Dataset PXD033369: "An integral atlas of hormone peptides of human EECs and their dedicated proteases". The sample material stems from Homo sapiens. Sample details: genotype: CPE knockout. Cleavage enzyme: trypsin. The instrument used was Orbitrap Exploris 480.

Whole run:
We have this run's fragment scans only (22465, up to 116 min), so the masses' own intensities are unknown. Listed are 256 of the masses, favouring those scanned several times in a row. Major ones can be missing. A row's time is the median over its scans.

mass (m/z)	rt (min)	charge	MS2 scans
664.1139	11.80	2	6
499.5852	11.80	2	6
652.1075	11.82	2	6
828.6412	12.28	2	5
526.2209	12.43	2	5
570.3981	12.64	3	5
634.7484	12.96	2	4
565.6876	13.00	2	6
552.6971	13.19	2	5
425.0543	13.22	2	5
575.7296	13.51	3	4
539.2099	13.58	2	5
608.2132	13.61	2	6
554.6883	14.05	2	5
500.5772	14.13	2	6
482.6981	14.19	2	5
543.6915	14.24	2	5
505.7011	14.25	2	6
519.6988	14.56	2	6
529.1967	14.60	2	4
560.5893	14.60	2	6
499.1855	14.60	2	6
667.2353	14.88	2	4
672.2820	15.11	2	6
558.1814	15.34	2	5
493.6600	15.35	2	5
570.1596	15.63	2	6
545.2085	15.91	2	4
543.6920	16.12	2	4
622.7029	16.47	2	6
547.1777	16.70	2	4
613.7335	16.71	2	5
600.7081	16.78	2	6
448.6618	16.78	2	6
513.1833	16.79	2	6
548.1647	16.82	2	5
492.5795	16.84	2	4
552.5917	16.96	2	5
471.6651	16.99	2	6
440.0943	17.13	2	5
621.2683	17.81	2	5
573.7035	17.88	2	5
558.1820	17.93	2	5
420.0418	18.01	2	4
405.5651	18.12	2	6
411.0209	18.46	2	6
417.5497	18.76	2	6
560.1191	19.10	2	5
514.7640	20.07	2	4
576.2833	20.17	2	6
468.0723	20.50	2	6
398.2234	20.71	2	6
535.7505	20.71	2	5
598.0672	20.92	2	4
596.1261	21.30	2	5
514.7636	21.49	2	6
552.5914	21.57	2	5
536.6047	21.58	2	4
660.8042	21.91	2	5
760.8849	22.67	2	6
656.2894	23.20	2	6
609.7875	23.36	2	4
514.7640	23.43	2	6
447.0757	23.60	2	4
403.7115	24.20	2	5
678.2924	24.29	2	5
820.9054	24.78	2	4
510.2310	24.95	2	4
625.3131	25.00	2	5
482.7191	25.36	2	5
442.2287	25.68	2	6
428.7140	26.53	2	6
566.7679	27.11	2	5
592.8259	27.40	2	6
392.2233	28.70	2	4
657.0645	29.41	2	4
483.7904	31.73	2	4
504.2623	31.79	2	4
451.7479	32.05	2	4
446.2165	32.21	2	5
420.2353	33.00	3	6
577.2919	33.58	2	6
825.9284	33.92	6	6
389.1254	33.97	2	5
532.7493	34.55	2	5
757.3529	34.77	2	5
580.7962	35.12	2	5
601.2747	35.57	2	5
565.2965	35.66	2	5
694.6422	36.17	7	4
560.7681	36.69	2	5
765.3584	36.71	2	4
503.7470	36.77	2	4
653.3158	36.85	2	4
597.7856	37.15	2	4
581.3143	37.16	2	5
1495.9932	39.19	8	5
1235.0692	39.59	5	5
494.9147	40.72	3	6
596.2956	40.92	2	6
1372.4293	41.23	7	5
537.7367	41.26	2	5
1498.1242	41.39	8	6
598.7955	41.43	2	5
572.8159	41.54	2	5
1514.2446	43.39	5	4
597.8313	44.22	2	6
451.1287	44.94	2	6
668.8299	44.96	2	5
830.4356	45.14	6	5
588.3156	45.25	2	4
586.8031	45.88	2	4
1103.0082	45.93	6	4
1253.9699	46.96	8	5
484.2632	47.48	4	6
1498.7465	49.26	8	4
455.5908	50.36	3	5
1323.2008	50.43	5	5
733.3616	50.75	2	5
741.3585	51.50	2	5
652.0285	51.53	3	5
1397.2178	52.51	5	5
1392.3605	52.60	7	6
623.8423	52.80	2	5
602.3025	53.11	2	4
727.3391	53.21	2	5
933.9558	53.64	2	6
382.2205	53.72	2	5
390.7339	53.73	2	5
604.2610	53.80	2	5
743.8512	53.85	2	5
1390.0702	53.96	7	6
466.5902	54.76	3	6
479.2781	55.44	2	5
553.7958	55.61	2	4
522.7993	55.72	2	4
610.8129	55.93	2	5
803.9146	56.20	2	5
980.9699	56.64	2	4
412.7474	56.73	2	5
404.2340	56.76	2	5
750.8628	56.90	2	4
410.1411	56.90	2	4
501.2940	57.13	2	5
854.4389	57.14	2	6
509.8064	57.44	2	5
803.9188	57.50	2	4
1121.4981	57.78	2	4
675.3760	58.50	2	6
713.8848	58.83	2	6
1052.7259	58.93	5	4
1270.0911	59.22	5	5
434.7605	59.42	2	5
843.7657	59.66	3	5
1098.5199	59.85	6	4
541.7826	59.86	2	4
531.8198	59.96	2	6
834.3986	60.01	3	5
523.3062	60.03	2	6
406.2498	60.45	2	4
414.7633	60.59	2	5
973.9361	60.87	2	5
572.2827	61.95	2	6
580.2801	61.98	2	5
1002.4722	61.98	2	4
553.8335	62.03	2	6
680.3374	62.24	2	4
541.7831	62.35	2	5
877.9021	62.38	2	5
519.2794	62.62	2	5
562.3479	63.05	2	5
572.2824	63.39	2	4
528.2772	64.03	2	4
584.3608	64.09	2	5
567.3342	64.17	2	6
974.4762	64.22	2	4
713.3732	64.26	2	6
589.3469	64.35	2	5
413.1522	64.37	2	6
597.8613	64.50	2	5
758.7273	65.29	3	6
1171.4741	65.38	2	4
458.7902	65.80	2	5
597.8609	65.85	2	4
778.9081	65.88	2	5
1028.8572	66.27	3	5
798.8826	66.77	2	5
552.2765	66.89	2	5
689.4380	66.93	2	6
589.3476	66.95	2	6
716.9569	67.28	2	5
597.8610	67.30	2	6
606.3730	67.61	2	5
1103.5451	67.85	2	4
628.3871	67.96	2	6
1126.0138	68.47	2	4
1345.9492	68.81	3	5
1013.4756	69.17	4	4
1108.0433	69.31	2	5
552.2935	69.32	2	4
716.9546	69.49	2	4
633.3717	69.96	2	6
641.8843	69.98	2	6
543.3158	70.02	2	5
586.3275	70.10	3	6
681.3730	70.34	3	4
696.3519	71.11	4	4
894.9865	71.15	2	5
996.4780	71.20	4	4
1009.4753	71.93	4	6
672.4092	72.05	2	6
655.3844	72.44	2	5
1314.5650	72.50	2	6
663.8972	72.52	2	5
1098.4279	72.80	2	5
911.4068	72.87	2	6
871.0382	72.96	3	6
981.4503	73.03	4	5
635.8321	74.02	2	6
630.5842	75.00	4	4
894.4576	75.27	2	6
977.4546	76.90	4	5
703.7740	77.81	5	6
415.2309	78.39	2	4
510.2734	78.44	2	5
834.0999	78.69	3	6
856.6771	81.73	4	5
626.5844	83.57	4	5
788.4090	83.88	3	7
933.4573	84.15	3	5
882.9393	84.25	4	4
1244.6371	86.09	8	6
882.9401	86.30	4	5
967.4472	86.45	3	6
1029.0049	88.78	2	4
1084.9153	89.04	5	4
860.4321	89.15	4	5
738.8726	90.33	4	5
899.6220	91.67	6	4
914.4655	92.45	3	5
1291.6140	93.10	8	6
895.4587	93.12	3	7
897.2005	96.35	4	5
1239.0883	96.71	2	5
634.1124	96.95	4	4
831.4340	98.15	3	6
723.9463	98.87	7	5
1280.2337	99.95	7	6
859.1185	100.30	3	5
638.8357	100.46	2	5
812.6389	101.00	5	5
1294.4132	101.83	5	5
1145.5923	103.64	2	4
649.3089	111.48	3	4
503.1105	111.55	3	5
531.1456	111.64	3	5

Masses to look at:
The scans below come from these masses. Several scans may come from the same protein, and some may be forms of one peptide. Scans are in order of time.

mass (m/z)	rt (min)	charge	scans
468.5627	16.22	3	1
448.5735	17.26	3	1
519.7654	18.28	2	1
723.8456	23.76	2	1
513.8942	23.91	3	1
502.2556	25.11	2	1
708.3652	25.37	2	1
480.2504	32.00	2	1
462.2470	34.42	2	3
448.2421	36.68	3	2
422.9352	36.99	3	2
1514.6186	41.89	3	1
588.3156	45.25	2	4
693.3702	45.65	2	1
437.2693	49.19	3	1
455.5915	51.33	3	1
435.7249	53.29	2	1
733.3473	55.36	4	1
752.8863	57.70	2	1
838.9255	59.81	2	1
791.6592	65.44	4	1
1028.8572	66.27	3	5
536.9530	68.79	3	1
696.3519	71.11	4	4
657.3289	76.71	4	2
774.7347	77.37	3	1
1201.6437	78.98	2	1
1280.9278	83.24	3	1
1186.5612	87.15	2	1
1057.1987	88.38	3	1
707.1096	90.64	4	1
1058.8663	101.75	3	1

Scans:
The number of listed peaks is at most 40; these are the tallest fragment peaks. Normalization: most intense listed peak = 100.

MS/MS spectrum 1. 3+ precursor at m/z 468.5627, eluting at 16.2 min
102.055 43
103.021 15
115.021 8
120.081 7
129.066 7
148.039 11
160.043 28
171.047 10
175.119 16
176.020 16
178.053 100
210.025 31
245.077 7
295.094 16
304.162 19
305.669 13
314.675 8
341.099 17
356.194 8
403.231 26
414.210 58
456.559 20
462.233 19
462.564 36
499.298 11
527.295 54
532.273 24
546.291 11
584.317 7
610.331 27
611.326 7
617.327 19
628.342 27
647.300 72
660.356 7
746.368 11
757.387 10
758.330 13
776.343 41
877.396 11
Rank 1: RAGELTEDEVER (secure)
Peak annotations:
102.055 43 imm E
103.021 15 none
115.021 8 none
120.081 7 none
129.066 7 internal AG
148.039 11 none
160.043 28 none
171.047 10 none
175.119 16 y1
176.020 16 none
178.053 100 none
210.025 31 none
245.077 7 internal ED
295.094 16 none
304.162 19 y2
305.669 13 b6-H2O++
314.675 8 b6++
341.099 17 none
356.194 8 none
403.231 26 y3
414.210 58 b4
456.559 20 none
462.233 19 none
462.564 36 parent-H2O+++
499.298 11 a5
527.295 54 b5
532.273 24 y4
546.291 11 none
584.317 7 none
610.331 27 b6-H2O
611.326 7 none
617.327 19 none
628.342 27 b6
647.300 72 y5
660.356 7 none
746.368 11 none
757.387 10 b7
758.330 13 y6-H2O
776.343 41 y6
877.396 11 y7

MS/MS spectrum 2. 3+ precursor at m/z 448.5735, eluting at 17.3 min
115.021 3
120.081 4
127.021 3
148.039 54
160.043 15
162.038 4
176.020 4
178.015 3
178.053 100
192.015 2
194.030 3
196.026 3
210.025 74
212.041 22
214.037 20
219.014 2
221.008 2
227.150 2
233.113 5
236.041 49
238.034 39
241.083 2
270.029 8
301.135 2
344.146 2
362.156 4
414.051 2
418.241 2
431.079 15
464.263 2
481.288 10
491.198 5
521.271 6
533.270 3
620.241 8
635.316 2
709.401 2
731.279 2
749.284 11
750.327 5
Rank 1: QRPVIDNPNYK (favoured)
Peak annotations:
115.021 3 none
120.081 4 none
127.021 3 none
148.039 54 none
160.043 15 none
162.038 4 none
176.020 4 none
178.015 3 none
178.053 100 none
192.015 2 none
194.030 3 none
196.026 3 none
210.025 74 none
212.041 22 none
214.037 20 none
219.014 2 none
221.008 2 none
227.150 2 none
233.113 5 none
236.041 49 none
238.034 39 none
241.083 2 none
270.029 8 none
301.135 2 none
344.146 2 none
362.156 4 none
414.051 2 none
418.241 2 none
431.079 15 none
464.263 2 b4-NH3
481.288 10 b4
491.198 5 none
521.271 6 y4
533.270 3 none
620.241 8 none
635.316 2 y5
709.401 2 b6
731.279 2 none
749.284 11 none
750.327 5 none

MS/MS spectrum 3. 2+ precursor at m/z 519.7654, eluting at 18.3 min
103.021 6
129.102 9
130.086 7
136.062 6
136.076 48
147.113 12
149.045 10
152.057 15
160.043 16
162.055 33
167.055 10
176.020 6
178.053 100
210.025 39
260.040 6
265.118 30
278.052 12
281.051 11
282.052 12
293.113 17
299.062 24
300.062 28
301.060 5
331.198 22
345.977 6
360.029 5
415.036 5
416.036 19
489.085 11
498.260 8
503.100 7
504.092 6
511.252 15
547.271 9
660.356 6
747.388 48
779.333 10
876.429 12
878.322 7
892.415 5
Rank 1: no confident match

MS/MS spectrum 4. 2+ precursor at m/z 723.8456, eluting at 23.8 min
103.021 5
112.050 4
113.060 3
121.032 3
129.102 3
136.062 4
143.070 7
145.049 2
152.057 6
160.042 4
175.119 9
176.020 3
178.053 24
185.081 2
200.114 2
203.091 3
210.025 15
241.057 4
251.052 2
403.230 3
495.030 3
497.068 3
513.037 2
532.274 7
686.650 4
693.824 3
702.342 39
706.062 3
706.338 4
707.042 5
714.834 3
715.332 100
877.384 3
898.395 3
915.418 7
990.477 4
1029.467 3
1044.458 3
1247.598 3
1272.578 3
Compared with scan 1, this peptide measures about 43.01 Da heavier. Shared peaks include scan 1's y1, y3, y4 and y7.
Rank 1: [Carbamyl]-RAGELTEDEVER (probable)
Peak annotations:
103.021 5 none
112.050 4 none
113.060 3 none
121.032 3 none
129.102 3 none
136.062 4 none
143.070 7 none
145.049 2 none
152.057 6 none
160.042 4 none
175.119 9 y1
176.020 3 none
178.053 24 none
185.081 2 none
200.114 2 b1
203.091 3 none
210.025 15 none
241.057 4 none
251.052 2 none
403.230 3 y3
495.030 3 none
497.068 3 none
513.037 2 none
532.274 7 y4
686.650 4 none
693.824 3 none
702.342 39 none
706.062 3 none
706.338 4 none
707.042 5 none
714.834 3 parent-H2O++
715.332 100 parent-NH3++
877.384 3 y7
898.395 3 b8-NH3
915.418 7 b8
990.477 4 y8
1029.467 3 none
1044.458 3 b9
1247.598 3 none
1272.578 3 b11

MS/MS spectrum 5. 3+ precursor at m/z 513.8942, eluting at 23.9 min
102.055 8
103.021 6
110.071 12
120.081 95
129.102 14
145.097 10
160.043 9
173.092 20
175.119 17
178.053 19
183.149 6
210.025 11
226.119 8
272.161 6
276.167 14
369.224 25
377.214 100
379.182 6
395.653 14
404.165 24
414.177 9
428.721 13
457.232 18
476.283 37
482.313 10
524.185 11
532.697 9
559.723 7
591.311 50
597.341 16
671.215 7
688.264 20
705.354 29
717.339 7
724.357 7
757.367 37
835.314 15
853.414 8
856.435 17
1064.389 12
Rank 1: FEHC[Carbamidomethyl]NFNDVTTR (secure)
Peak annotations:
102.055 8 imm E
103.021 6 none
110.071 12 imm H
120.081 95 imm F
129.102 14 none
145.097 10 none
160.043 9 none
173.092 20 none
175.119 17 y1
178.053 19 none
183.149 6 none
210.025 11 none
226.119 8 none
272.161 6 none
276.167 14 y2
369.224 25 none
377.214 100 y3
379.182 6 none
395.653 14 none
404.165 24 none
414.177 9 b3
428.721 13 none
457.232 18 none
476.283 37 y4
482.313 10 none
524.185 11 b8-NH3++
532.697 9 b8++
559.723 7 none
591.311 50 y5
597.341 16 none
671.215 7 none
688.264 20 none
705.354 29 y6
717.339 7 none
724.357 7 none
757.367 37 none
835.314 15 b6
853.414 8 none
856.435 17 none
1064.389 12 b8
Apparently also in the isolation window: TAVC[Carbamidomethyl]DIPPR, 2+, precursor 514.76. Ions: b2 173.092, b3 272.161, y3 369.224, y6 757.367, y7 856.435

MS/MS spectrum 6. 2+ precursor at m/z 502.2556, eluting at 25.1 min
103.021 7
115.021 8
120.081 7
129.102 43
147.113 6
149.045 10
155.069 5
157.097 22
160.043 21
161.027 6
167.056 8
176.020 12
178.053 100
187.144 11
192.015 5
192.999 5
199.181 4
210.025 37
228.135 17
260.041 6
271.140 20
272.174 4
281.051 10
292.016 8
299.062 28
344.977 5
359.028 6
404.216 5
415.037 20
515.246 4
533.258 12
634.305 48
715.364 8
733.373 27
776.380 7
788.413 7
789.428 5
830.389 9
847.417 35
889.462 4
Rank 1: [Carbamyl]-LNVTEQEK (probable)
Peak annotations:
103.021 7 none
115.021 8 none
120.081 7 none
129.102 43 a1
147.113 6 y1
149.045 10 none
155.069 5 none
157.097 22 b1
160.043 21 none
161.027 6 none
167.056 8 none
176.020 12 none
178.053 100 none
187.144 11 none
192.015 5 none
192.999 5 none
199.181 4 none
210.025 37 none
228.135 17 none
260.041 6 none
271.140 20 b2
272.174 4 none
281.051 10 none
292.016 8 none
299.062 28 none
344.977 5 none
359.028 6 none
404.216 5 y3
415.037 20 none
515.246 4 y4-H2O
533.258 12 y4
634.305 48 y5
715.364 8 y6-H2O
733.373 27 y6
776.380 7 none
788.413 7 none
789.428 5 none
830.389 9 y7-NH3
847.417 35 y7
889.462 4 none

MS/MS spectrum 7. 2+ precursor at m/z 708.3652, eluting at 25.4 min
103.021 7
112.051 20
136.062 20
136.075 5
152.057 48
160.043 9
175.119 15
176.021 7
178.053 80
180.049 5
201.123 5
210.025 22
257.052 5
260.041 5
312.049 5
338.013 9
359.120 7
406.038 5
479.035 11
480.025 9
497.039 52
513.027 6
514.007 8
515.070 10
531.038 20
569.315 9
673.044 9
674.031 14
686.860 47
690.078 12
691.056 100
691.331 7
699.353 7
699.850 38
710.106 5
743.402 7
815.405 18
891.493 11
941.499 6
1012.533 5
Rank 1: [Carbamyl]-GASQAGMLAPGTRR (outside chance)
Peak annotations:
103.021 7 none
112.051 20 none
136.062 20 none
136.075 5 none
152.057 48 none
160.043 9 none
175.119 15 y1
176.021 7 none
178.053 80 none
180.049 5 none
201.123 5 none
210.025 22 none
257.052 5 none
260.041 5 none
312.049 5 none
338.013 9 none
359.120 7 none
406.038 5 none
479.035 11 none
480.025 9 none
497.039 52 none
513.027 6 none
514.007 8 none
515.070 10 none
531.038 20 none
569.315 9 y5-NH3
673.044 9 none
674.031 14 none
686.860 47 none
690.078 12 none
691.056 100 none
691.331 7 none
699.353 7 parent-H2O++
699.850 38 parent-NH3++
710.106 5 none
743.402 7 none
815.405 18 none
891.493 11 none
941.499 6 y9-NH3
1012.533 5 y10-NH3

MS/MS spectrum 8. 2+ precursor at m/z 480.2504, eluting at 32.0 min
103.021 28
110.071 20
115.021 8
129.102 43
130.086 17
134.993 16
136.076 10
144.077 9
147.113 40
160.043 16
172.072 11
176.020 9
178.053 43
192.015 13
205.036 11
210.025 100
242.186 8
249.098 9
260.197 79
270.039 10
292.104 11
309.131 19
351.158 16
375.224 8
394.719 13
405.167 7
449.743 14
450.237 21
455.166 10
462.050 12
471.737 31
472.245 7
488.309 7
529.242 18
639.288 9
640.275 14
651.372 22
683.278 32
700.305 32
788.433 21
Rank 1: QDVLEDLK (favoured); else HGNLYDLK (outside chance)
Different peptides fit this precursor.
Peak annotations for the first candidate:
103.021 28 none
110.071 20 none
115.021 8 none
129.102 43 y1-H2O
130.086 17 y1-NH3
134.993 16 none
136.076 10 none
144.077 9 none
147.113 40 y1
160.043 16 none
172.072 11 none
176.020 9 none
178.053 43 none
192.015 13 none
205.036 11 none
210.025 100 none
242.186 8 y2-H2O
249.098 9 none
260.197 79 y2
270.039 10 none
292.104 11 none
309.131 19 none
351.158 16 none
375.224 8 y3
394.719 13 none
405.167 7 none
449.743 14 none
450.237 21 none
455.166 10 none
462.050 12 none
471.737 31 parent-NH3++
472.245 7 none
488.309 7 none
529.242 18 none
639.288 9 none
640.275 14 none
651.372 22 none
683.278 32 b6-NH3
700.305 32 b6
788.433 21 none

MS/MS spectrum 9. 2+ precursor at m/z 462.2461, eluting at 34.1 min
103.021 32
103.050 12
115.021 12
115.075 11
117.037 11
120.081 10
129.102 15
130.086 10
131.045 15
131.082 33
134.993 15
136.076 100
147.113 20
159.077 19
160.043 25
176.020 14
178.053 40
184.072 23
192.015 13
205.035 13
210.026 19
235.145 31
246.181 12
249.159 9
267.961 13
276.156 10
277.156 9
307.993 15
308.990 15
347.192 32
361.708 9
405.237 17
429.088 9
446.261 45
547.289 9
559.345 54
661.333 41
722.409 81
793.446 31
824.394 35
Rank 1: NSYLEAVK (uncertain); else NYSLEAVK (outside chance); else YGEKEAVK (outside chance)
Peak annotations for the first candidate:
103.021 32 none
103.050 12 none
115.021 12 none
115.075 11 none
117.037 11 none
120.081 10 none
129.102 15 y1-H2O
130.086 10 y1-NH3
131.045 15 none
131.082 33 none
134.993 15 none
136.076 100 imm Y
147.113 20 y1
159.077 19 none
160.043 25 none
176.020 14 none
178.053 40 none
184.072 23 b2-H2O
192.015 13 none
205.035 13 none
210.026 19 none
235.145 31 none
246.181 12 y2
249.159 9 none
267.961 13 none
276.156 10 none
277.156 9 none
307.993 15 none
308.990 15 none
347.192 32 none
361.708 9 y6++
405.237 17 none
429.088 9 none
446.261 45 y4
547.289 9 none
559.345 54 y5
661.333 41 none
722.409 81 y6
793.446 31 none
824.394 35 none

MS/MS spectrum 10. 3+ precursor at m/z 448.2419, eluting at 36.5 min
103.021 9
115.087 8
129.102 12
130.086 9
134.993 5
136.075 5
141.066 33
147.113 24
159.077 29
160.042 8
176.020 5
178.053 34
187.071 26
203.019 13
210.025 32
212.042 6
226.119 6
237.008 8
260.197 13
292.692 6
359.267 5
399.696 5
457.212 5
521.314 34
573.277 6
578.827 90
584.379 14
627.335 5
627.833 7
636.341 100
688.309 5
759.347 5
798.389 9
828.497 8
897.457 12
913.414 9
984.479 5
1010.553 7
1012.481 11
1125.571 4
Rank 1: ADDGRPFPQVIK (secure)
Peak annotations:
103.021 9 none
115.087 8 none
129.102 12 y1-H2O
130.086 9 y1-NH3
134.993 5 none
136.075 5 none
141.066 33 none
147.113 24 y1
159.077 29 a2
160.042 8 none
176.020 5 none
178.053 34 none
187.071 26 b2
203.019 13 none
210.025 32 none
212.042 6 none
226.119 6 internal PQ
237.008 8 none
260.197 13 y2
292.692 6 y5++
359.267 5 y3
399.696 5 none
457.212 5 none
521.314 34 y9++
573.277 6 none
578.827 90 y10++
584.379 14 y5
627.335 5 y11-H2O++
627.833 7 y11-NH3++
636.341 100 y11++
688.309 5 none
759.347 5 b7
798.389 9 none
828.497 8 y7
897.457 12 none
913.414 9 none
984.479 5 none
1010.553 7 none
1012.481 11 none
1125.571 4 none

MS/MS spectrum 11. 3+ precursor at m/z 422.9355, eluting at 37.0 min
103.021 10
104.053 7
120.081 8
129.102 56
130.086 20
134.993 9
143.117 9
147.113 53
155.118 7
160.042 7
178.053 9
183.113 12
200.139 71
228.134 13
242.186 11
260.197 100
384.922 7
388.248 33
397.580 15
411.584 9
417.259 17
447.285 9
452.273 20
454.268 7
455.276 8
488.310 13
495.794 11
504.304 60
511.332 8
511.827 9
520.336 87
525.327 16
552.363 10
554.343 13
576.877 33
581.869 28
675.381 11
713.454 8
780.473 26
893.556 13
Rank 1: NLARVPKLDLK (secure)
Peak annotations:
103.021 10 none
104.053 7 none
120.081 8 none
129.102 56 y1-H2O
130.086 20 y1-NH3
134.993 9 none
143.117 9 none
147.113 53 y1
155.118 7 none
160.042 7 none
178.053 9 none
183.113 12 none
200.139 71 a2
228.134 13 b2
242.186 11 y2-H2O
260.197 100 y2
384.922 7 y10+++
388.248 33 none
397.580 15 none
411.584 9 none
417.259 17 parent-NH3+++
447.285 9 none
452.273 20 none
454.268 7 internal PKLD
455.276 8 b4
488.310 13 y4
495.794 11 b9-NH3++
504.304 60 b9++
511.332 8 y9-H2O++
511.827 9 y9-NH3++
520.336 87 y9++
525.327 16 none
552.363 10 none
554.343 13 b5
576.877 33 y10++
581.869 28 none
675.381 11 none
713.454 8 y6
780.473 26 none
893.556 13 none

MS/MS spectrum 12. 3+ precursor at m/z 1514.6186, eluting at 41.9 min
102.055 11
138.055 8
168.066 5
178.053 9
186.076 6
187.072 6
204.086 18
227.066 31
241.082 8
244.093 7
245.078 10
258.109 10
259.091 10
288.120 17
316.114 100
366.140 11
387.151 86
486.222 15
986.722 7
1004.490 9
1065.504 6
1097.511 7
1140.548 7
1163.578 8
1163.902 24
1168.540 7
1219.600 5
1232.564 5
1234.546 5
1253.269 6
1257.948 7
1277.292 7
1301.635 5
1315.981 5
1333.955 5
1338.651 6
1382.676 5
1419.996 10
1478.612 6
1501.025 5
Rank 1: unassigned

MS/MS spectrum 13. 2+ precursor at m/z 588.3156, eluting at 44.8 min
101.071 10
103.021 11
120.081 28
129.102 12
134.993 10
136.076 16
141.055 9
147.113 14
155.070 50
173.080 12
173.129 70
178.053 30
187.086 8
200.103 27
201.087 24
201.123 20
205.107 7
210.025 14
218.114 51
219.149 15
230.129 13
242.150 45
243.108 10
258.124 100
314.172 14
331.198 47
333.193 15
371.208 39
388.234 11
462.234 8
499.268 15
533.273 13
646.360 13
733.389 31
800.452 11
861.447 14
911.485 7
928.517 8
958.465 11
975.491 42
Rank 1: SLNQSLAEWK (probable)
Peak annotations:
101.071 10 imm Q
103.021 11 none
120.081 28 none
129.102 12 y1-H2O
134.993 10 none
136.076 16 none
141.055 9 none
147.113 14 y1
155.070 50 none
173.080 12 none
173.129 70 a2
178.053 30 none
187.086 8 none
200.103 27 none
201.087 24 none
201.123 20 b2
205.107 7 none
210.025 14 none
218.114 51 none
219.149 15 none
230.129 13 none
242.150 45 none
243.108 10 none
258.124 100 none
314.172 14 internal LAE
331.198 47 none
333.193 15 y2
371.208 39 none
388.234 11 none
462.234 8 y3
499.268 15 none
533.273 13 y4
646.360 13 y5
733.389 31 y6
800.452 11 none
861.447 14 y7
911.485 7 none
928.517 8 none
958.465 11 y8-NH3
975.491 42 y8

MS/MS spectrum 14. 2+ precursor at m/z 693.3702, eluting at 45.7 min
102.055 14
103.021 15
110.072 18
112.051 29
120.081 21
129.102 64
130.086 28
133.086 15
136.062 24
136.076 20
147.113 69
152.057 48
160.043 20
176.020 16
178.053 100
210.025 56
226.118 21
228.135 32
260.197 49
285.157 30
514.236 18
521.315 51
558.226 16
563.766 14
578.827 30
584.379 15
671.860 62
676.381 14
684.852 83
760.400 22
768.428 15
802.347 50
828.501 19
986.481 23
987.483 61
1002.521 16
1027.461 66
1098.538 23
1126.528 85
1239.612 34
Compared with scan 10, the neutral mass is about 43.02 Da heavier. Recurring here: scan 10's y1, y2, y5, y7, y9++ and y10++.
Rank 1: [Carbamyl]-ADDGRPFPQVIK (probable)
Peak annotations:
102.055 14 none
103.021 15 none
110.072 18 none
112.051 29 none
120.081 21 imm F
129.102 64 y1-H2O
130.086 28 y1-NH3
133.086 15 none
136.062 24 none
136.076 20 none
147.113 69 y1
152.057 48 none
160.043 20 none
176.020 16 none
178.053 100 none
210.025 56 none
226.118 21 internal PQ
228.135 32 internal QV
260.197 49 y2
285.157 30 none
514.236 18 b9++
521.315 51 y9++
558.226 16 b5
563.766 14 b10++
578.827 30 y10++
584.379 15 y5
671.860 62 none
676.381 14 none
684.852 83 parent-NH3++
760.400 22 none
768.428 15 none
802.347 50 b7
828.501 19 y7
986.481 23 none
987.483 61 none
1002.521 16 none
1027.461 66 b9
1098.538 23 a10
1126.528 85 b10
1239.612 34 b11

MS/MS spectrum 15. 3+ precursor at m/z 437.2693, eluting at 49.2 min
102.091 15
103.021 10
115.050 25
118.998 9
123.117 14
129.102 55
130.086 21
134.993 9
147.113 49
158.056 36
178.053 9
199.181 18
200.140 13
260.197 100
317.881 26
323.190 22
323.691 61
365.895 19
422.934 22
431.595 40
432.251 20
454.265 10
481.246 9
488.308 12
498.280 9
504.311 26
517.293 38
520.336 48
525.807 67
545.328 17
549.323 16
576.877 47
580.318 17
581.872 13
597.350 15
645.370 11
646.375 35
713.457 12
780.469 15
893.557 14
Relative to scan 11, the neutral mass is about 43.00 Da heavier. The peaks in common include that scan's y1, y2, y4, y6, y9++ and y10++. Shifted by that mass, divided by the ion's charge: scan 11's b4 to 498.280, b5 to 597.350, b9++ to 525.807.
Rank 1: [Carbamyl]-NLARVPKLDLK (probable)
Peak annotations:
102.091 15 none
103.021 10 none
115.050 25 none
118.998 9 none
123.117 14 none
129.102 55 y1-H2O
130.086 21 y1-NH3
134.993 9 none
147.113 49 y1
158.056 36 b1
178.053 9 none
199.181 18 none
200.140 13 none
260.197 100 y2
317.881 26 none
323.190 22 none
323.691 61 none
365.895 19 none
422.934 22 none
431.595 40 parent-NH3+++
432.251 20 none
454.265 10 internal PKLD
481.246 9 none
488.308 12 y4
498.280 9 b4
504.311 26 none
517.293 38 b9-NH3++
520.336 48 y9++
525.807 67 b9++
545.328 17 none
549.323 16 none
576.877 47 y10++
580.318 17 b5-NH3
581.872 13 none
597.350 15 b5
645.370 11 none
646.375 35 none
713.457 12 y6
780.469 15 none
893.557 14 none

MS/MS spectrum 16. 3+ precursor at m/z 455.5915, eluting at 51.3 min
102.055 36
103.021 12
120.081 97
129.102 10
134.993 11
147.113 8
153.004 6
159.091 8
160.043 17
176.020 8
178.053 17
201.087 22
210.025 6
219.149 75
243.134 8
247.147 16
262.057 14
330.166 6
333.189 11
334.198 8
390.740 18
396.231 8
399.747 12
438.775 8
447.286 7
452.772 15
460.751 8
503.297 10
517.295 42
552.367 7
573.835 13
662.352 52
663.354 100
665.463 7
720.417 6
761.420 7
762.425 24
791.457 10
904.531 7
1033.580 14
Rank 1: AGGHKVGLALELEA (probable)
Peak annotations:
102.055 36 imm E
103.021 12 none
120.081 97 none
129.102 10 none
134.993 11 none
147.113 8 none
153.004 6 none
159.091 8 none
160.043 17 none
176.020 8 none
178.053 17 none
201.087 22 y2-H2O
210.025 6 none
219.149 75 none
243.134 8 none
247.147 16 none
262.057 14 none
330.166 6 none
333.189 11 none
334.198 8 none
390.740 18 none
396.231 8 b9++
399.747 12 none
438.775 8 none
447.286 7 none
452.772 15 b10++
460.751 8 none
503.297 10 none
517.295 42 b11++
552.367 7 none
573.835 13 b12++
662.352 52 none
663.354 100 none
665.463 7 none
720.417 6 b8
761.420 7 none
762.425 24 none
791.457 10 b9
904.531 7 b10
1033.580 14 b11

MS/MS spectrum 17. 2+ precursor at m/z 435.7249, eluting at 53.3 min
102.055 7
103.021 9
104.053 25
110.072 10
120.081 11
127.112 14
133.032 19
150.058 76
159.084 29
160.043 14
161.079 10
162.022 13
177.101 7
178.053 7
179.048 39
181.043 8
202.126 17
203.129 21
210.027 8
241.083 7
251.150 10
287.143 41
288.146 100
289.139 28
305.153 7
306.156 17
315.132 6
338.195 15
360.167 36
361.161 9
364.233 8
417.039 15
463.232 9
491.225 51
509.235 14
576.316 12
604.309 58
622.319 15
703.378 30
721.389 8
Rank 1: EELHSQK (uncertain)
Peak annotations:
102.055 7 a1
103.021 9 none
104.053 25 none
110.072 10 imm H
120.081 11 none
127.112 14 none
133.032 19 none
150.058 76 none
159.084 29 none
160.043 14 none
161.079 10 none
162.022 13 none
177.101 7 none
178.053 7 none
179.048 39 none
181.043 8 none
202.126 17 none
203.129 21 none
210.027 8 none
241.083 7 b2-H2O
251.150 10 none
287.143 41 none
288.146 100 none
289.139 28 none
305.153 7 none
306.156 17 none
315.132 6 none
338.195 15 none
360.167 36 none
361.161 9 none
364.233 8 none
417.039 15 none
463.232 9 none
491.225 51 b4-H2O
509.235 14 b4
576.316 12 none
604.309 58 none
622.319 15 none
703.378 30 none
721.389 8 none

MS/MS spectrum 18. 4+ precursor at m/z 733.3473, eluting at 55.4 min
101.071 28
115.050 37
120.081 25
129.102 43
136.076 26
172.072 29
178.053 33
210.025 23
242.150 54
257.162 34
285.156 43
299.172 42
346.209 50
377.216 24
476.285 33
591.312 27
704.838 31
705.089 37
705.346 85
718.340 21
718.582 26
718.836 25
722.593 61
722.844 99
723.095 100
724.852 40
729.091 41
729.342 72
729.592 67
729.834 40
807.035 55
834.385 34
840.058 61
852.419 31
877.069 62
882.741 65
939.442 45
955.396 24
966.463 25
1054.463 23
Against scan 5, this peptide measures about 1390.70 Da heavier. The peaks in common include scan 5's y3, y4, y5 and y6.
Rank 1: [Carbamyl]-AGLQVYNKC[Carbamidomethyl]WKFEHC[Carbamidomethyl]NFNDVTTR (favoured)
Peak annotations:
101.071 28 imm Q
115.050 37 b1
120.081 25 imm F
129.102 43 none
136.076 26 imm Y
172.072 29 b2
178.053 33 none
210.025 23 none
242.150 54 internal LQ
257.162 34 a3
285.156 43 b3
299.172 42 internal GLQ
346.209 50 none
377.216 24 y3
476.285 33 y4
591.312 27 y5
704.838 31 y22++++
705.089 37 y22++++ 13C
705.346 85 y6
718.340 21 none
718.582 26 none
718.836 25 none
722.593 61 none
722.844 99 none
723.095 100 none
724.852 40 none
729.091 41 parent-NH3++++
729.342 72 parent-NH3++++ 13C
729.592 67 parent-NH3++++ 13C2
729.834 40 none
807.035 55 y18+++
834.385 34 y13++
840.058 61 y19+++
852.419 31 y7
877.069 62 none
882.741 65 y20+++
939.442 45 y22+++
955.396 24 none
966.463 25 y8
1054.463 23 none

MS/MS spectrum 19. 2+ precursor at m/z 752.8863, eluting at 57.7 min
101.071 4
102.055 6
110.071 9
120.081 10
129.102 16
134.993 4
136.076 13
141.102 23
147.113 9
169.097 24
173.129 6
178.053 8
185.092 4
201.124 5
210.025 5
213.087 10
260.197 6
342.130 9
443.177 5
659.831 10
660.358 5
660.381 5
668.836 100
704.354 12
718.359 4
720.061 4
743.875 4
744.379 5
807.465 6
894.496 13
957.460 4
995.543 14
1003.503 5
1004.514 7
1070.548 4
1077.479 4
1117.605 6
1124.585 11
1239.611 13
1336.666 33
Rank 1: PAPDETSFSEALLK (secure)
Peak annotations:
101.071 4 none
102.055 6 imm E
110.071 9 none
120.081 10 imm F
129.102 16 y1-H2O
134.993 4 none
136.076 13 none
141.102 23 a2
147.113 9 y1
169.097 24 b2
173.129 6 none
178.053 8 none
185.092 4 internal PD-CO
201.124 5 none
210.025 5 none
213.087 10 internal PD
260.197 6 y2
342.130 9 internal PDE
443.177 5 internal PDET
659.831 10 y12-H2O++
660.358 5 none
660.381 5 none
668.836 100 y12++
704.354 12 y13++
718.359 4 none
720.061 4 none
743.875 4 parent-H2O++
744.379 5 parent-H2O++ 13C
807.465 6 y7
894.496 13 y8
957.460 4 none
995.543 14 y9
1003.503 5 none
1004.514 7 none
1070.548 4 none
1077.479 4 none
1117.605 6 none
1124.585 11 y10
1239.611 13 y11
1336.666 33 y12

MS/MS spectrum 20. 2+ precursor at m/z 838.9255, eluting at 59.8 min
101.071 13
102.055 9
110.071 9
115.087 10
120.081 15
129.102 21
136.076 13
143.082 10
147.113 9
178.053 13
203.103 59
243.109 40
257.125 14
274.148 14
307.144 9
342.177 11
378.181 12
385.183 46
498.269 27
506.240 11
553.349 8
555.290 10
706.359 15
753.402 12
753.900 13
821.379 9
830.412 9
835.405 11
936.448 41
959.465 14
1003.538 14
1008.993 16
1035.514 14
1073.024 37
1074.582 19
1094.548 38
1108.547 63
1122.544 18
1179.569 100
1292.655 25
Rank 1: [Carbamyl]-VNQIGSVTESLQAC[Carbamidomethyl]K (probable); else [Carbamyl]-VNQIGSVTESIQAC[Carbamidomethyl]K (outside chance)
Leucine and isoleucine cannot be told apart here.
Peak annotations for the first candidate:
101.071 13 imm Q
102.055 9 imm E
110.071 9 none
115.087 10 a1
120.081 15 none
129.102 21 y1-H2O
136.076 13 none
143.082 10 b1
147.113 9 y1
178.053 13 none
203.103 59 none
243.109 40 internal NQ
257.125 14 b2
274.148 14 none
307.144 9 y2
342.177 11 none
378.181 12 y3
385.183 46 b3
498.269 27 b4
506.240 11 y4
553.349 8 none
555.290 10 b5
706.359 15 y6
753.402 12 none
753.900 13 none
821.379 9 none
830.412 9 parent-NH3++
835.405 11 y7
936.448 41 y8
959.465 14 none
1003.538 14 none
1008.993 16 none
1035.514 14 y9
1073.024 37 none
1074.582 19 none
1094.548 38 none
1108.547 63 none
1122.544 18 y10
1179.569 100 y11
1292.655 25 y12

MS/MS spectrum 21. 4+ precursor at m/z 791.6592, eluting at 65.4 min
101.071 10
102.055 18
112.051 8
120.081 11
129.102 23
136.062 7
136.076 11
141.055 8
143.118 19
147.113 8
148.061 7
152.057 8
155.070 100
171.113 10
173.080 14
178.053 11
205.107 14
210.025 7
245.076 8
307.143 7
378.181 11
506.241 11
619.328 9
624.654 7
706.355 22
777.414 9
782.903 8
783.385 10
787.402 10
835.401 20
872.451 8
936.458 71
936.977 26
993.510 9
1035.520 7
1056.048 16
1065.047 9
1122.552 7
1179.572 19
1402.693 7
Relative to scan 20, the neutral mass is about 1486.77 Da heavier. Shared peaks include scan 20's y3, y4, y6, y7, y8, y9, y10 and y11.
Rank 1: AVNEKSC[Carbamidomethyl]NC[Carbamidomethyl]LLLKVNQIGSVTESLQAC[Carbamidomethyl]K (secure)
Peak annotations:
101.071 10 imm Q
102.055 18 imm E
112.051 8 none
120.081 11 none
129.102 23 y1-H2O
136.062 7 none
136.076 11 none
141.055 8 none
143.118 19 a2
147.113 8 y1
148.061 7 none
152.057 8 none
155.070 100 none
171.113 10 b2
173.080 14 none
178.053 11 none
205.107 14 none
210.025 7 none
245.076 8 none
307.143 7 y2
378.181 11 y3
506.241 11 y4
619.328 9 y5
624.654 7 b16+++
706.355 22 y6
777.414 9 none
782.903 8 none
783.385 10 none
787.402 10 parent-NH3++++
835.401 20 y7
872.451 8 b15++
936.458 71 y8
936.977 26 none
993.510 9 none
1035.520 7 y9
1056.048 16 b19-H2O++
1065.047 9 b19++
1122.552 7 y10
1179.572 19 y11
1402.693 7 b12

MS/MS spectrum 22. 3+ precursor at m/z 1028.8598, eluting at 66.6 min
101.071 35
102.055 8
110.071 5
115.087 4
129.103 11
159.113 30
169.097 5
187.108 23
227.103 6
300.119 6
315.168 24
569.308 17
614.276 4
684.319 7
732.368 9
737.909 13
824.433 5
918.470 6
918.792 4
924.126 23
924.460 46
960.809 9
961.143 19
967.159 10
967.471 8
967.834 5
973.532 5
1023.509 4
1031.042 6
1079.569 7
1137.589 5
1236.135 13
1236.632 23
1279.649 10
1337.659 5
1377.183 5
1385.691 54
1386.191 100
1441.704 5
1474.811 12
Rank 1: SVQPDSPTDVNQENVPSFGILKYPPRAE (probable)
Peak annotations:
101.071 35 imm Q
102.055 8 imm E
110.071 5 none
115.087 4 none
129.103 11 none
159.113 30 a2
169.097 5 b2-H2O
187.108 23 b2
227.103 6 none
300.119 6 internal PDS
315.168 24 b3
569.308 17 y5
614.276 4 b6
684.319 7 none
732.368 9 y6
737.909 13 y13++
824.433 5 none
918.470 6 none
918.792 4 none
924.126 23 y25+++
924.460 46 y25+++ 13C
960.809 9 none
961.143 19 none
967.159 10 none
967.471 8 none
967.834 5 none
973.532 5 none
1023.509 4 none
1031.042 6 none
1079.569 7 y19++
1137.589 5 none
1236.135 13 y22++
1236.632 23 y22++ 13C
1279.649 10 y23++
1337.659 5 none
1377.183 5 y25-NH3++
1385.691 54 y25++
1386.191 100 y25++ 13C
1441.704 5 none
1474.811 12 y13

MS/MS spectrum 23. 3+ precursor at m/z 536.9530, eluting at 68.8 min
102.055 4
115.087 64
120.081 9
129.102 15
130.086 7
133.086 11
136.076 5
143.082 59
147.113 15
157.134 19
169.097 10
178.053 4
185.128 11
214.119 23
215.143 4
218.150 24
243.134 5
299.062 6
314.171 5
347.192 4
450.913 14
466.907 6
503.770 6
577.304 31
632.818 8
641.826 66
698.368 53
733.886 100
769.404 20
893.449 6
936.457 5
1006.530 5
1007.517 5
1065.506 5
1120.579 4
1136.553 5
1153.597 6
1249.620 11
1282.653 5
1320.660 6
Rank 1: AAALEFLNRFEEAK (secure)
Peak annotations:
102.055 4 imm E
115.087 64 a2
120.081 9 imm F
129.102 15 y1-H2O
130.086 7 y1-NH3
133.086 11 none
136.076 5 none
143.082 59 b2
147.113 15 y1
157.134 19 internal AL-CO
169.097 10 none
178.053 4 none
185.128 11 internal AL
214.119 23 b3
215.143 4 none
218.150 24 y2
243.134 5 internal LE
299.062 6 none
314.171 5 internal ALE
347.192 4 y3
450.913 14 none
466.907 6 none
503.770 6 y8++
577.304 31 y9++
632.818 8 y10-H2O++
641.826 66 y10++
698.368 53 y11++
733.886 100 y12++
769.404 20 y13++
893.449 6 y7
936.457 5 none
1006.530 5 y8
1007.517 5 none
1065.506 5 none
1120.579 4 none
1136.553 5 none
1153.597 6 y9
1249.620 11 none
1282.653 5 y10
1320.660 6 none

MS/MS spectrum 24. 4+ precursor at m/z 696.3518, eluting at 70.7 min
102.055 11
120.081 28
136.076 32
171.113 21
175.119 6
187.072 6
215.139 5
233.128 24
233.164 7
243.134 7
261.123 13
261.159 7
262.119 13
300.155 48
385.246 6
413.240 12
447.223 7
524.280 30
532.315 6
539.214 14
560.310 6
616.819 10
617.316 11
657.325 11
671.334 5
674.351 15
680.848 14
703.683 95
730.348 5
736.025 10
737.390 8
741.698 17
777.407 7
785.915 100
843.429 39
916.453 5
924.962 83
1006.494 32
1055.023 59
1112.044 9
Rank 1: LGELFNPYYDPLQWKSSHFERR (secure)
Peak annotations:
102.055 11 imm E
120.081 28 imm F
136.076 32 imm Y
171.113 21 b2
175.119 6 y1
187.072 6 internal GE
215.139 5 internal EL-CO
233.128 24 internal PY-CO
233.164 7 internal LF-CO
243.134 7 internal EL
261.123 13 internal PY
261.159 7 internal LF
262.119 13 internal FN
300.155 48 b3
385.246 6 a4
413.240 12 b4
447.223 7 internal GELF
524.280 30 y12+++
532.315 6 a5
539.214 14 internal PYYD
560.310 6 b5
616.819 10 y9++
617.316 11 y9++ 13C
657.325 11 b6-NH3
671.334 5 y15+++
674.351 15 b6
680.848 14 y10++
703.683 95 y16+++
730.348 5 none
736.025 10 none
737.390 8 y11++
741.698 17 y17+++
777.407 7 y12-NH3++
785.915 100 y12++
843.429 39 y13++
916.453 5 b8-H2O
924.962 83 y14++
1006.494 32 y15++
1055.023 59 y16++
1112.044 9 y17++

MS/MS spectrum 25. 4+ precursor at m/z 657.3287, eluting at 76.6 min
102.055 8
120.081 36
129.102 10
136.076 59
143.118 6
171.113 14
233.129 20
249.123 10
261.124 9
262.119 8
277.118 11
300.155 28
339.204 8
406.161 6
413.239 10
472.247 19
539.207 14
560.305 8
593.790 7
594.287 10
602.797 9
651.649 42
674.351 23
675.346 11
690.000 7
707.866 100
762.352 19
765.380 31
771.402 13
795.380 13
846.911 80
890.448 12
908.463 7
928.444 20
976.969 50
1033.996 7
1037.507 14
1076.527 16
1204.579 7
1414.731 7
Against scan 24, this peptide measures about 156.09 Da lighter. The peaks in common include that scan's b2, b3, b4, b5 and b6. Moved by the same mass, divided by the ion's charge: that scan's y10++ to 602.797 (y9++ here), y12++ to 707.866 (y11++ here), y12+++ to 472.247 (y11+++ here), y13++ to 765.380 (y12++ here), y14++ to 846.911 (y13++ here).
Rank 1: LGELFNPYYDPLQWKSSHFER (secure)
Peak annotations:
102.055 8 imm E
120.081 36 imm F
129.102 10 none
136.076 59 imm Y
143.118 6 a2
171.113 14 b2
233.129 20 internal PY-CO
249.123 10 internal FE-CO
261.124 9 internal PY
262.119 8 internal FN
277.118 11 internal FE
300.155 28 b3
339.204 8 internal PLQ
406.161 6 none
413.239 10 b4
472.247 19 y11+++
539.207 14 none
560.305 8 b5
593.790 7 y9-H2O++
594.287 10 y9-NH3++
602.797 9 y9++
651.649 42 y15+++
674.351 23 b6
675.346 11 none
690.000 7 none
707.866 100 y11++
762.352 19 y6
765.380 31 y12++
771.402 13 b7
795.380 13 none
846.911 80 y13++
890.448 12 y7
908.463 7 none
928.444 20 y14++
976.969 50 y15++
1033.996 7 y16++
1037.507 14 none
1076.527 16 y8
1204.579 7 y9
1414.731 7 y11

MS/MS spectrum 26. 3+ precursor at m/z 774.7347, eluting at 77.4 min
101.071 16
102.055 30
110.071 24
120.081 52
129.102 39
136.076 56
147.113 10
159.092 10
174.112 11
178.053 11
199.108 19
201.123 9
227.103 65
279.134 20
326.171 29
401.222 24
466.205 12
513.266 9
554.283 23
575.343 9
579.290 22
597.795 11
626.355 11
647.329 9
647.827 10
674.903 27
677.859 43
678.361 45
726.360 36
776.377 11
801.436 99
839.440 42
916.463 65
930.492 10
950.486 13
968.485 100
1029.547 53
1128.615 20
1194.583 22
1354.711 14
Rank 1: EAHQLFLEPEVLDPESVELK (secure)
Peak annotations:
101.071 16 imm Q
102.055 30 a1
110.071 24 imm H
120.081 52 imm F
129.102 39 y1-H2O
136.076 56 none
147.113 10 y1
159.092 10 none
174.112 11 none
178.053 11 none
199.108 19 internal EP-CO
201.123 9 none
227.103 65 internal EP
279.134 20 none
326.171 29 internal PEV
401.222 24 y7++
466.205 12 b4
513.266 9 none
554.283 23 internal PEVLD
575.343 9 y5
579.290 22 b5
597.795 11 b10++
626.355 11 none
647.329 9 b11++
647.827 10 b11++ 13C
674.903 27 none
677.859 43 y12++
678.361 45 y12++ 13C
726.360 36 b6
776.377 11 none
801.436 99 y7
839.440 42 b7
916.463 65 y8
930.492 10 none
950.486 13 none
968.485 100 b8
1029.547 53 y9
1128.615 20 y10
1194.583 22 b10
1354.711 14 y12

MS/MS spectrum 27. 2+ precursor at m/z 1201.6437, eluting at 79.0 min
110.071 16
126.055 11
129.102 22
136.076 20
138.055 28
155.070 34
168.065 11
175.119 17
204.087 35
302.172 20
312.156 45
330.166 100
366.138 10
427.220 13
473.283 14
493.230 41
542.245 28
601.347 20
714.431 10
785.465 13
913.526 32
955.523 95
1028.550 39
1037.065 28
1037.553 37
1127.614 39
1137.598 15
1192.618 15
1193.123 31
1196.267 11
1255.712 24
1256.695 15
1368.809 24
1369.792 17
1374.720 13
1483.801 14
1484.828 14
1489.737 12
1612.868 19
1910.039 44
Rank 1: [Acetyl]-SSLYPSLEDLKVDQAIQAQVR (secure)
Peak annotations:
110.071 16 none
126.055 11 none
129.102 22 none
136.076 20 imm Y
138.055 28 none
155.070 34 none
168.065 11 none
175.119 17 y1
204.087 35 none
302.172 20 a3
312.156 45 b3-H2O
330.166 100 b3
366.138 10 none
427.220 13 internal PSLE
473.283 14 y4
493.230 41 b4
542.245 28 internal PSLED
601.347 20 y5
714.431 10 y6
785.465 13 y7
913.526 32 y8
955.523 95 y17++
1028.550 39 y9
1037.065 28 y18++
1037.553 37 none
1127.614 39 y10
1137.598 15 none
1192.618 15 parent-H2O++
1193.123 31 parent-NH3++
1196.267 11 none
1255.712 24 y11
1256.695 15 none
1368.809 24 y12
1369.792 17 none
1374.720 13 b12
1483.801 14 none
1484.828 14 none
1489.737 12 b13
1612.868 19 y14
1910.039 44 y17

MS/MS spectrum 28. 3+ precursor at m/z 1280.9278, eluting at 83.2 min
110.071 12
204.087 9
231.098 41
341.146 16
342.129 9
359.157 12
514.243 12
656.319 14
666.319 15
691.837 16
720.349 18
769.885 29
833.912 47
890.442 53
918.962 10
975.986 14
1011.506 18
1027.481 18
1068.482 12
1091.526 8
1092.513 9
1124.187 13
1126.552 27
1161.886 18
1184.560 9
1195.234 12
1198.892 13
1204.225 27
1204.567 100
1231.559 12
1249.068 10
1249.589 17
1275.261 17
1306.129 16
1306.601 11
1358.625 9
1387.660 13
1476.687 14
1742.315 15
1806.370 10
Rank 1: MREC[Carbamidomethyl]ISIHVGQAGVQIGNAC[Carbamidomethyl]WELYC[Carbamidomethyl]LEHGIQPD (secure)
Peak annotations:
110.071 12 imm H
204.087 9 none
231.098 41 y2
341.146 16 y3-H2O
342.129 9 y3-NH3
359.157 12 y3
514.243 12 b8++
656.319 14 b11++
666.319 15 y6
691.837 16 b12++
720.349 18 b13++
769.885 29 b14++
833.912 47 b15++
890.442 53 none
918.962 10 b17++
975.986 14 b18++
1011.506 18 b19++
1027.481 18 b8
1068.482 12 y9
1091.526 8 b20++
1092.513 9 none
1124.187 13 none
1126.552 27 b9
1161.886 18 none
1184.560 9 b21++
1195.234 12 none
1198.892 13 none
1204.225 27 none
1204.567 100 none
1231.559 12 none
1249.068 10 none
1249.589 17 none
1275.261 17 parent-NH3+++
1306.129 16 none
1306.601 11 none
1358.625 9 none
1387.660 13 none
1476.687 14 none
1742.315 15 none
1806.370 10 none

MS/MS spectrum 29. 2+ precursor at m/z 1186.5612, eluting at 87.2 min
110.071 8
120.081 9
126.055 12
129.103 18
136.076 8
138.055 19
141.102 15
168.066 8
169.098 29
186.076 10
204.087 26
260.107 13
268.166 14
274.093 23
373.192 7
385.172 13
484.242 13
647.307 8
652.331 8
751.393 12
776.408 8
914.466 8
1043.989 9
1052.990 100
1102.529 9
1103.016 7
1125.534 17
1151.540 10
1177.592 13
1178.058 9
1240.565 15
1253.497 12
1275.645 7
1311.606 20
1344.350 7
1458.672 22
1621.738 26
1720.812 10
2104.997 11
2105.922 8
Rank 1: APVPTGEVYFADSFDRGTLSGW (probable)
Peak annotations:
110.071 8 none
120.081 9 imm F
126.055 12 none
129.103 18 none
136.076 8 imm Y
138.055 19 none
141.102 15 a2
168.066 8 none
169.098 29 b2
186.076 10 none
204.087 26 none
260.107 13 none
268.166 14 b3
274.093 23 none
373.192 7 none
385.172 13 internal PTGE
484.242 13 internal PTGEV
647.307 8 y12-H2O++
652.331 8 b7
751.393 12 b8
776.408 8 y7
914.466 8 b9
1043.989 9 y19-H2O++
1052.990 100 y19++
1102.529 9 y20++
1103.016 7 none
1125.534 17 y10
1151.540 10 none
1177.592 13 none
1178.058 9 parent-NH3++
1240.565 15 y11
1253.497 12 none
1275.645 7 none
1311.606 20 y12
1344.350 7 none
1458.672 22 y13
1621.738 26 y14
1720.812 10 y15
2104.997 11 y19
2105.922 8 none

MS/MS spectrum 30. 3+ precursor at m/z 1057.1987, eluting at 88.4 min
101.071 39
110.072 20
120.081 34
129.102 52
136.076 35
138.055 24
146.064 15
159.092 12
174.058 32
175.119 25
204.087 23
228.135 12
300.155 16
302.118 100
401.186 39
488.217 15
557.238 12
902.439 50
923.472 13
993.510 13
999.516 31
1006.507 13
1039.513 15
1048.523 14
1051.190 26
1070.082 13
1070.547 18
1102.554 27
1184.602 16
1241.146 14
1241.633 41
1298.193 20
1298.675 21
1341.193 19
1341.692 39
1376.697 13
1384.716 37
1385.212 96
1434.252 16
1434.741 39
Rank 1: no reliable match

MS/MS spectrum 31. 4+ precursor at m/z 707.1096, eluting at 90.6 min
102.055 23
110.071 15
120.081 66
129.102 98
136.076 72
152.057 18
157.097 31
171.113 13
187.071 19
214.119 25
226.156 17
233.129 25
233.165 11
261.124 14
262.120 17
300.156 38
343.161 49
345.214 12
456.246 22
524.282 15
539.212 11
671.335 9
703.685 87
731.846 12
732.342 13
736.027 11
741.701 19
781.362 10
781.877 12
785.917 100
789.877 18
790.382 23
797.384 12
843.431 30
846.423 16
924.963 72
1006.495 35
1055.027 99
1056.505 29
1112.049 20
Rank 1: [Carbamyl]-LGELFNPYYDPLQWKSSHFERR (uncertain)
Peak annotations:
102.055 23 imm E
110.071 15 imm H
120.081 66 imm F
129.102 98 a1
136.076 72 imm Y
152.057 18 none
157.097 31 b1
171.113 13 none
187.071 19 internal GE
214.119 25 b2
226.156 17 none
233.129 25 internal PY-CO
233.165 11 none
261.124 14 internal PY
262.120 17 internal FN
300.156 38 internal GEL
343.161 49 b3
345.214 12 none
456.246 22 b4
524.282 15 y12+++
539.212 11 internal PYYD
671.335 9 y15+++
703.685 87 y16+++
731.846 12 none
732.342 13 none
736.027 11 none
741.701 19 y17+++
781.362 10 none
781.877 12 none
785.917 100 y12++
789.877 18 none
790.382 23 none
797.384 12 b7-NH3
843.431 30 y13++
846.423 16 none
924.963 72 y14++
1006.495 35 y15++
1055.027 99 y16++
1056.505 29 none
1112.049 20 y17++

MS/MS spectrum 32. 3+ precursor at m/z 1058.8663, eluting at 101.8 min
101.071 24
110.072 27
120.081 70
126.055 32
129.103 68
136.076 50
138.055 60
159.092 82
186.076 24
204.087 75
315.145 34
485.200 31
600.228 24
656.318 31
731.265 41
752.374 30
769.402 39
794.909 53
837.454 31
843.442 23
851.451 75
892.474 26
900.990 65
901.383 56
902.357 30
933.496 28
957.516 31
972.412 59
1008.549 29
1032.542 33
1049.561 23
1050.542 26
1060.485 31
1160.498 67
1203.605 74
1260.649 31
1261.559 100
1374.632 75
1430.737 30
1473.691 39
Rank 1: WQNNLLPSRQFGFIVLTTSAGIMDHEEA (probable)
Peak annotations:
101.071 24 imm Q
110.072 27 imm H
120.081 70 imm F
126.055 32 none
129.103 68 none
136.076 50 none
138.055 60 none
159.092 82 imm W
186.076 24 none
204.087 75 none
315.145 34 b2
485.200 31 y4
600.228 24 y5
656.318 31 b5
731.265 41 y6
752.374 30 b6-NH3
769.402 39 b6
794.909 53 b13++
837.454 31 none
843.442 23 none
851.451 75 b14++
892.474 26 b15-NH3++
900.990 65 b15++
901.383 56 y8
902.357 30 none
933.496 28 none
957.516 31 b16++
972.412 59 y9
1008.549 29 none
1032.542 33 none
1049.561 23 b18-H2O++
1050.542 26 none
1060.485 31 none
1160.498 67 y11
1203.605 74 y22++
1260.649 31 none
1261.559 100 y12
1374.632 75 y13
1430.737 30 y26++
1473.691 39 y14

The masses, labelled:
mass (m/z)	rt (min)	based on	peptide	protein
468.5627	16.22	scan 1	RAGELTEDEVER	RPS18
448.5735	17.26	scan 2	QRPVIDNPNYK (uncertain)	CANX, if the peptide is right
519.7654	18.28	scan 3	no label	-
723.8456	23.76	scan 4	[Carbamyl]-RAGELTEDEVER	RPS18
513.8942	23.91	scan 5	FEHC[Carbamidomethyl]NFNDVTTR	CD59
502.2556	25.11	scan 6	[Carbamyl]-LNVTEQEK	ENO1
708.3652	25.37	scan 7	[Carbamyl]-GASQAGMLAPGTRR (only a guess)	CNN3, if the peptide is right
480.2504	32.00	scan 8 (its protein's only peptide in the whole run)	QDVLEDLK (uncertain)	GVINP1, if the peptide is right (rests on one peptide)
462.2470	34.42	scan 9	NSYLEAVK (only a guess)	-
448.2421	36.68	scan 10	ADDGRPFPQVIK	ALDOA
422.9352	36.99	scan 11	NLARVPKLDLK	CHGB
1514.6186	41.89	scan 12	no label	-
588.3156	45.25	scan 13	SLNQSLAEWK	ATP1B3
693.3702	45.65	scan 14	[Carbamyl]-ADDGRPFPQVIK	ALDOA
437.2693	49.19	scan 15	[Carbamyl]-NLARVPKLDLK	CHGB
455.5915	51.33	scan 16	AGGHKVGLALELEA	VDAC2
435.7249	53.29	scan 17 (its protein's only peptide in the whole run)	EELHSQK (uncertain)	BRDT, if the peptide is right (rests on one peptide)
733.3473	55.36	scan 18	[Carbamyl]-AGLQVYNKC[Carbamidomethyl]WKFEHC[Carbamidomethyl]NFNDVTTR (uncertain)	CD59, if the peptide is right
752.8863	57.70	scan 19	PAPDETSFSEALLK	ILF2
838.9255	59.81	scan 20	[Carbamyl]-VNQIGSVTESLQAC[Carbamidomethyl]K	ENO1 (or a close relative)
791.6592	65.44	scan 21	AVNEKSC[Carbamidomethyl]NC[Carbamidomethyl]LLLKVNQIGSVTESLQAC[Carbamidomethyl]K	ENO1
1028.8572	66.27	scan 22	SVQPDSPTDVNQENVPSFGILKYPPRAE	TAC3
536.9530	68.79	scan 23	AAALEFLNRFEEAK	STIP1
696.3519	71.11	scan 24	LGELFNPYYDPLQWKSSHFERR	CHGB
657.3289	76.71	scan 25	LGELFNPYYDPLQWKSSHFER	CHGB
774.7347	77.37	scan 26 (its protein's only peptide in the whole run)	EAHQLFLEPEVLDPESVELK	FEN1 (rests on one peptide)
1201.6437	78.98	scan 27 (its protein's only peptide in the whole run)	[Acetyl]-SSLYPSLEDLKVDQAIQAQVR	SDCBP2 (rests on one peptide)
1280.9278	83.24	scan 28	MREC[Carbamidomethyl]ISIHVGQAGVQIGNAC[Carbamidomethyl]WELYC[Carbamidomethyl]LEHGIQPD	TUBA1B (or a close relative)
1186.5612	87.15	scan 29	APVPTGEVYFADSFDRGTLSGW	CANX
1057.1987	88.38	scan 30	no label	-
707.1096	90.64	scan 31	[Carbamyl]-LGELFNPYYDPLQWKSSHFERR (only a guess)	CHGB, if the peptide is right
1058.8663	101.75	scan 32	WQNNLLPSRQFGFIVLTTSAGIMDHEEA	RPS15A

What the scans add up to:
- Scans 6, 20 and 21: 3 peptides of Alpha-enolase (ENO1, P06733). These scans cover residues 82-89 and 331-358 of its 434 residues. 1 of the peptides could also come from a close relative.
- Scans 11, 15, 24 and 25: 3 peptides of Secretogranin-1 (CHGB, P05060). These scans cover residues 518-539 and 588-598 of its 677 residues. Scan 31 may belong here too.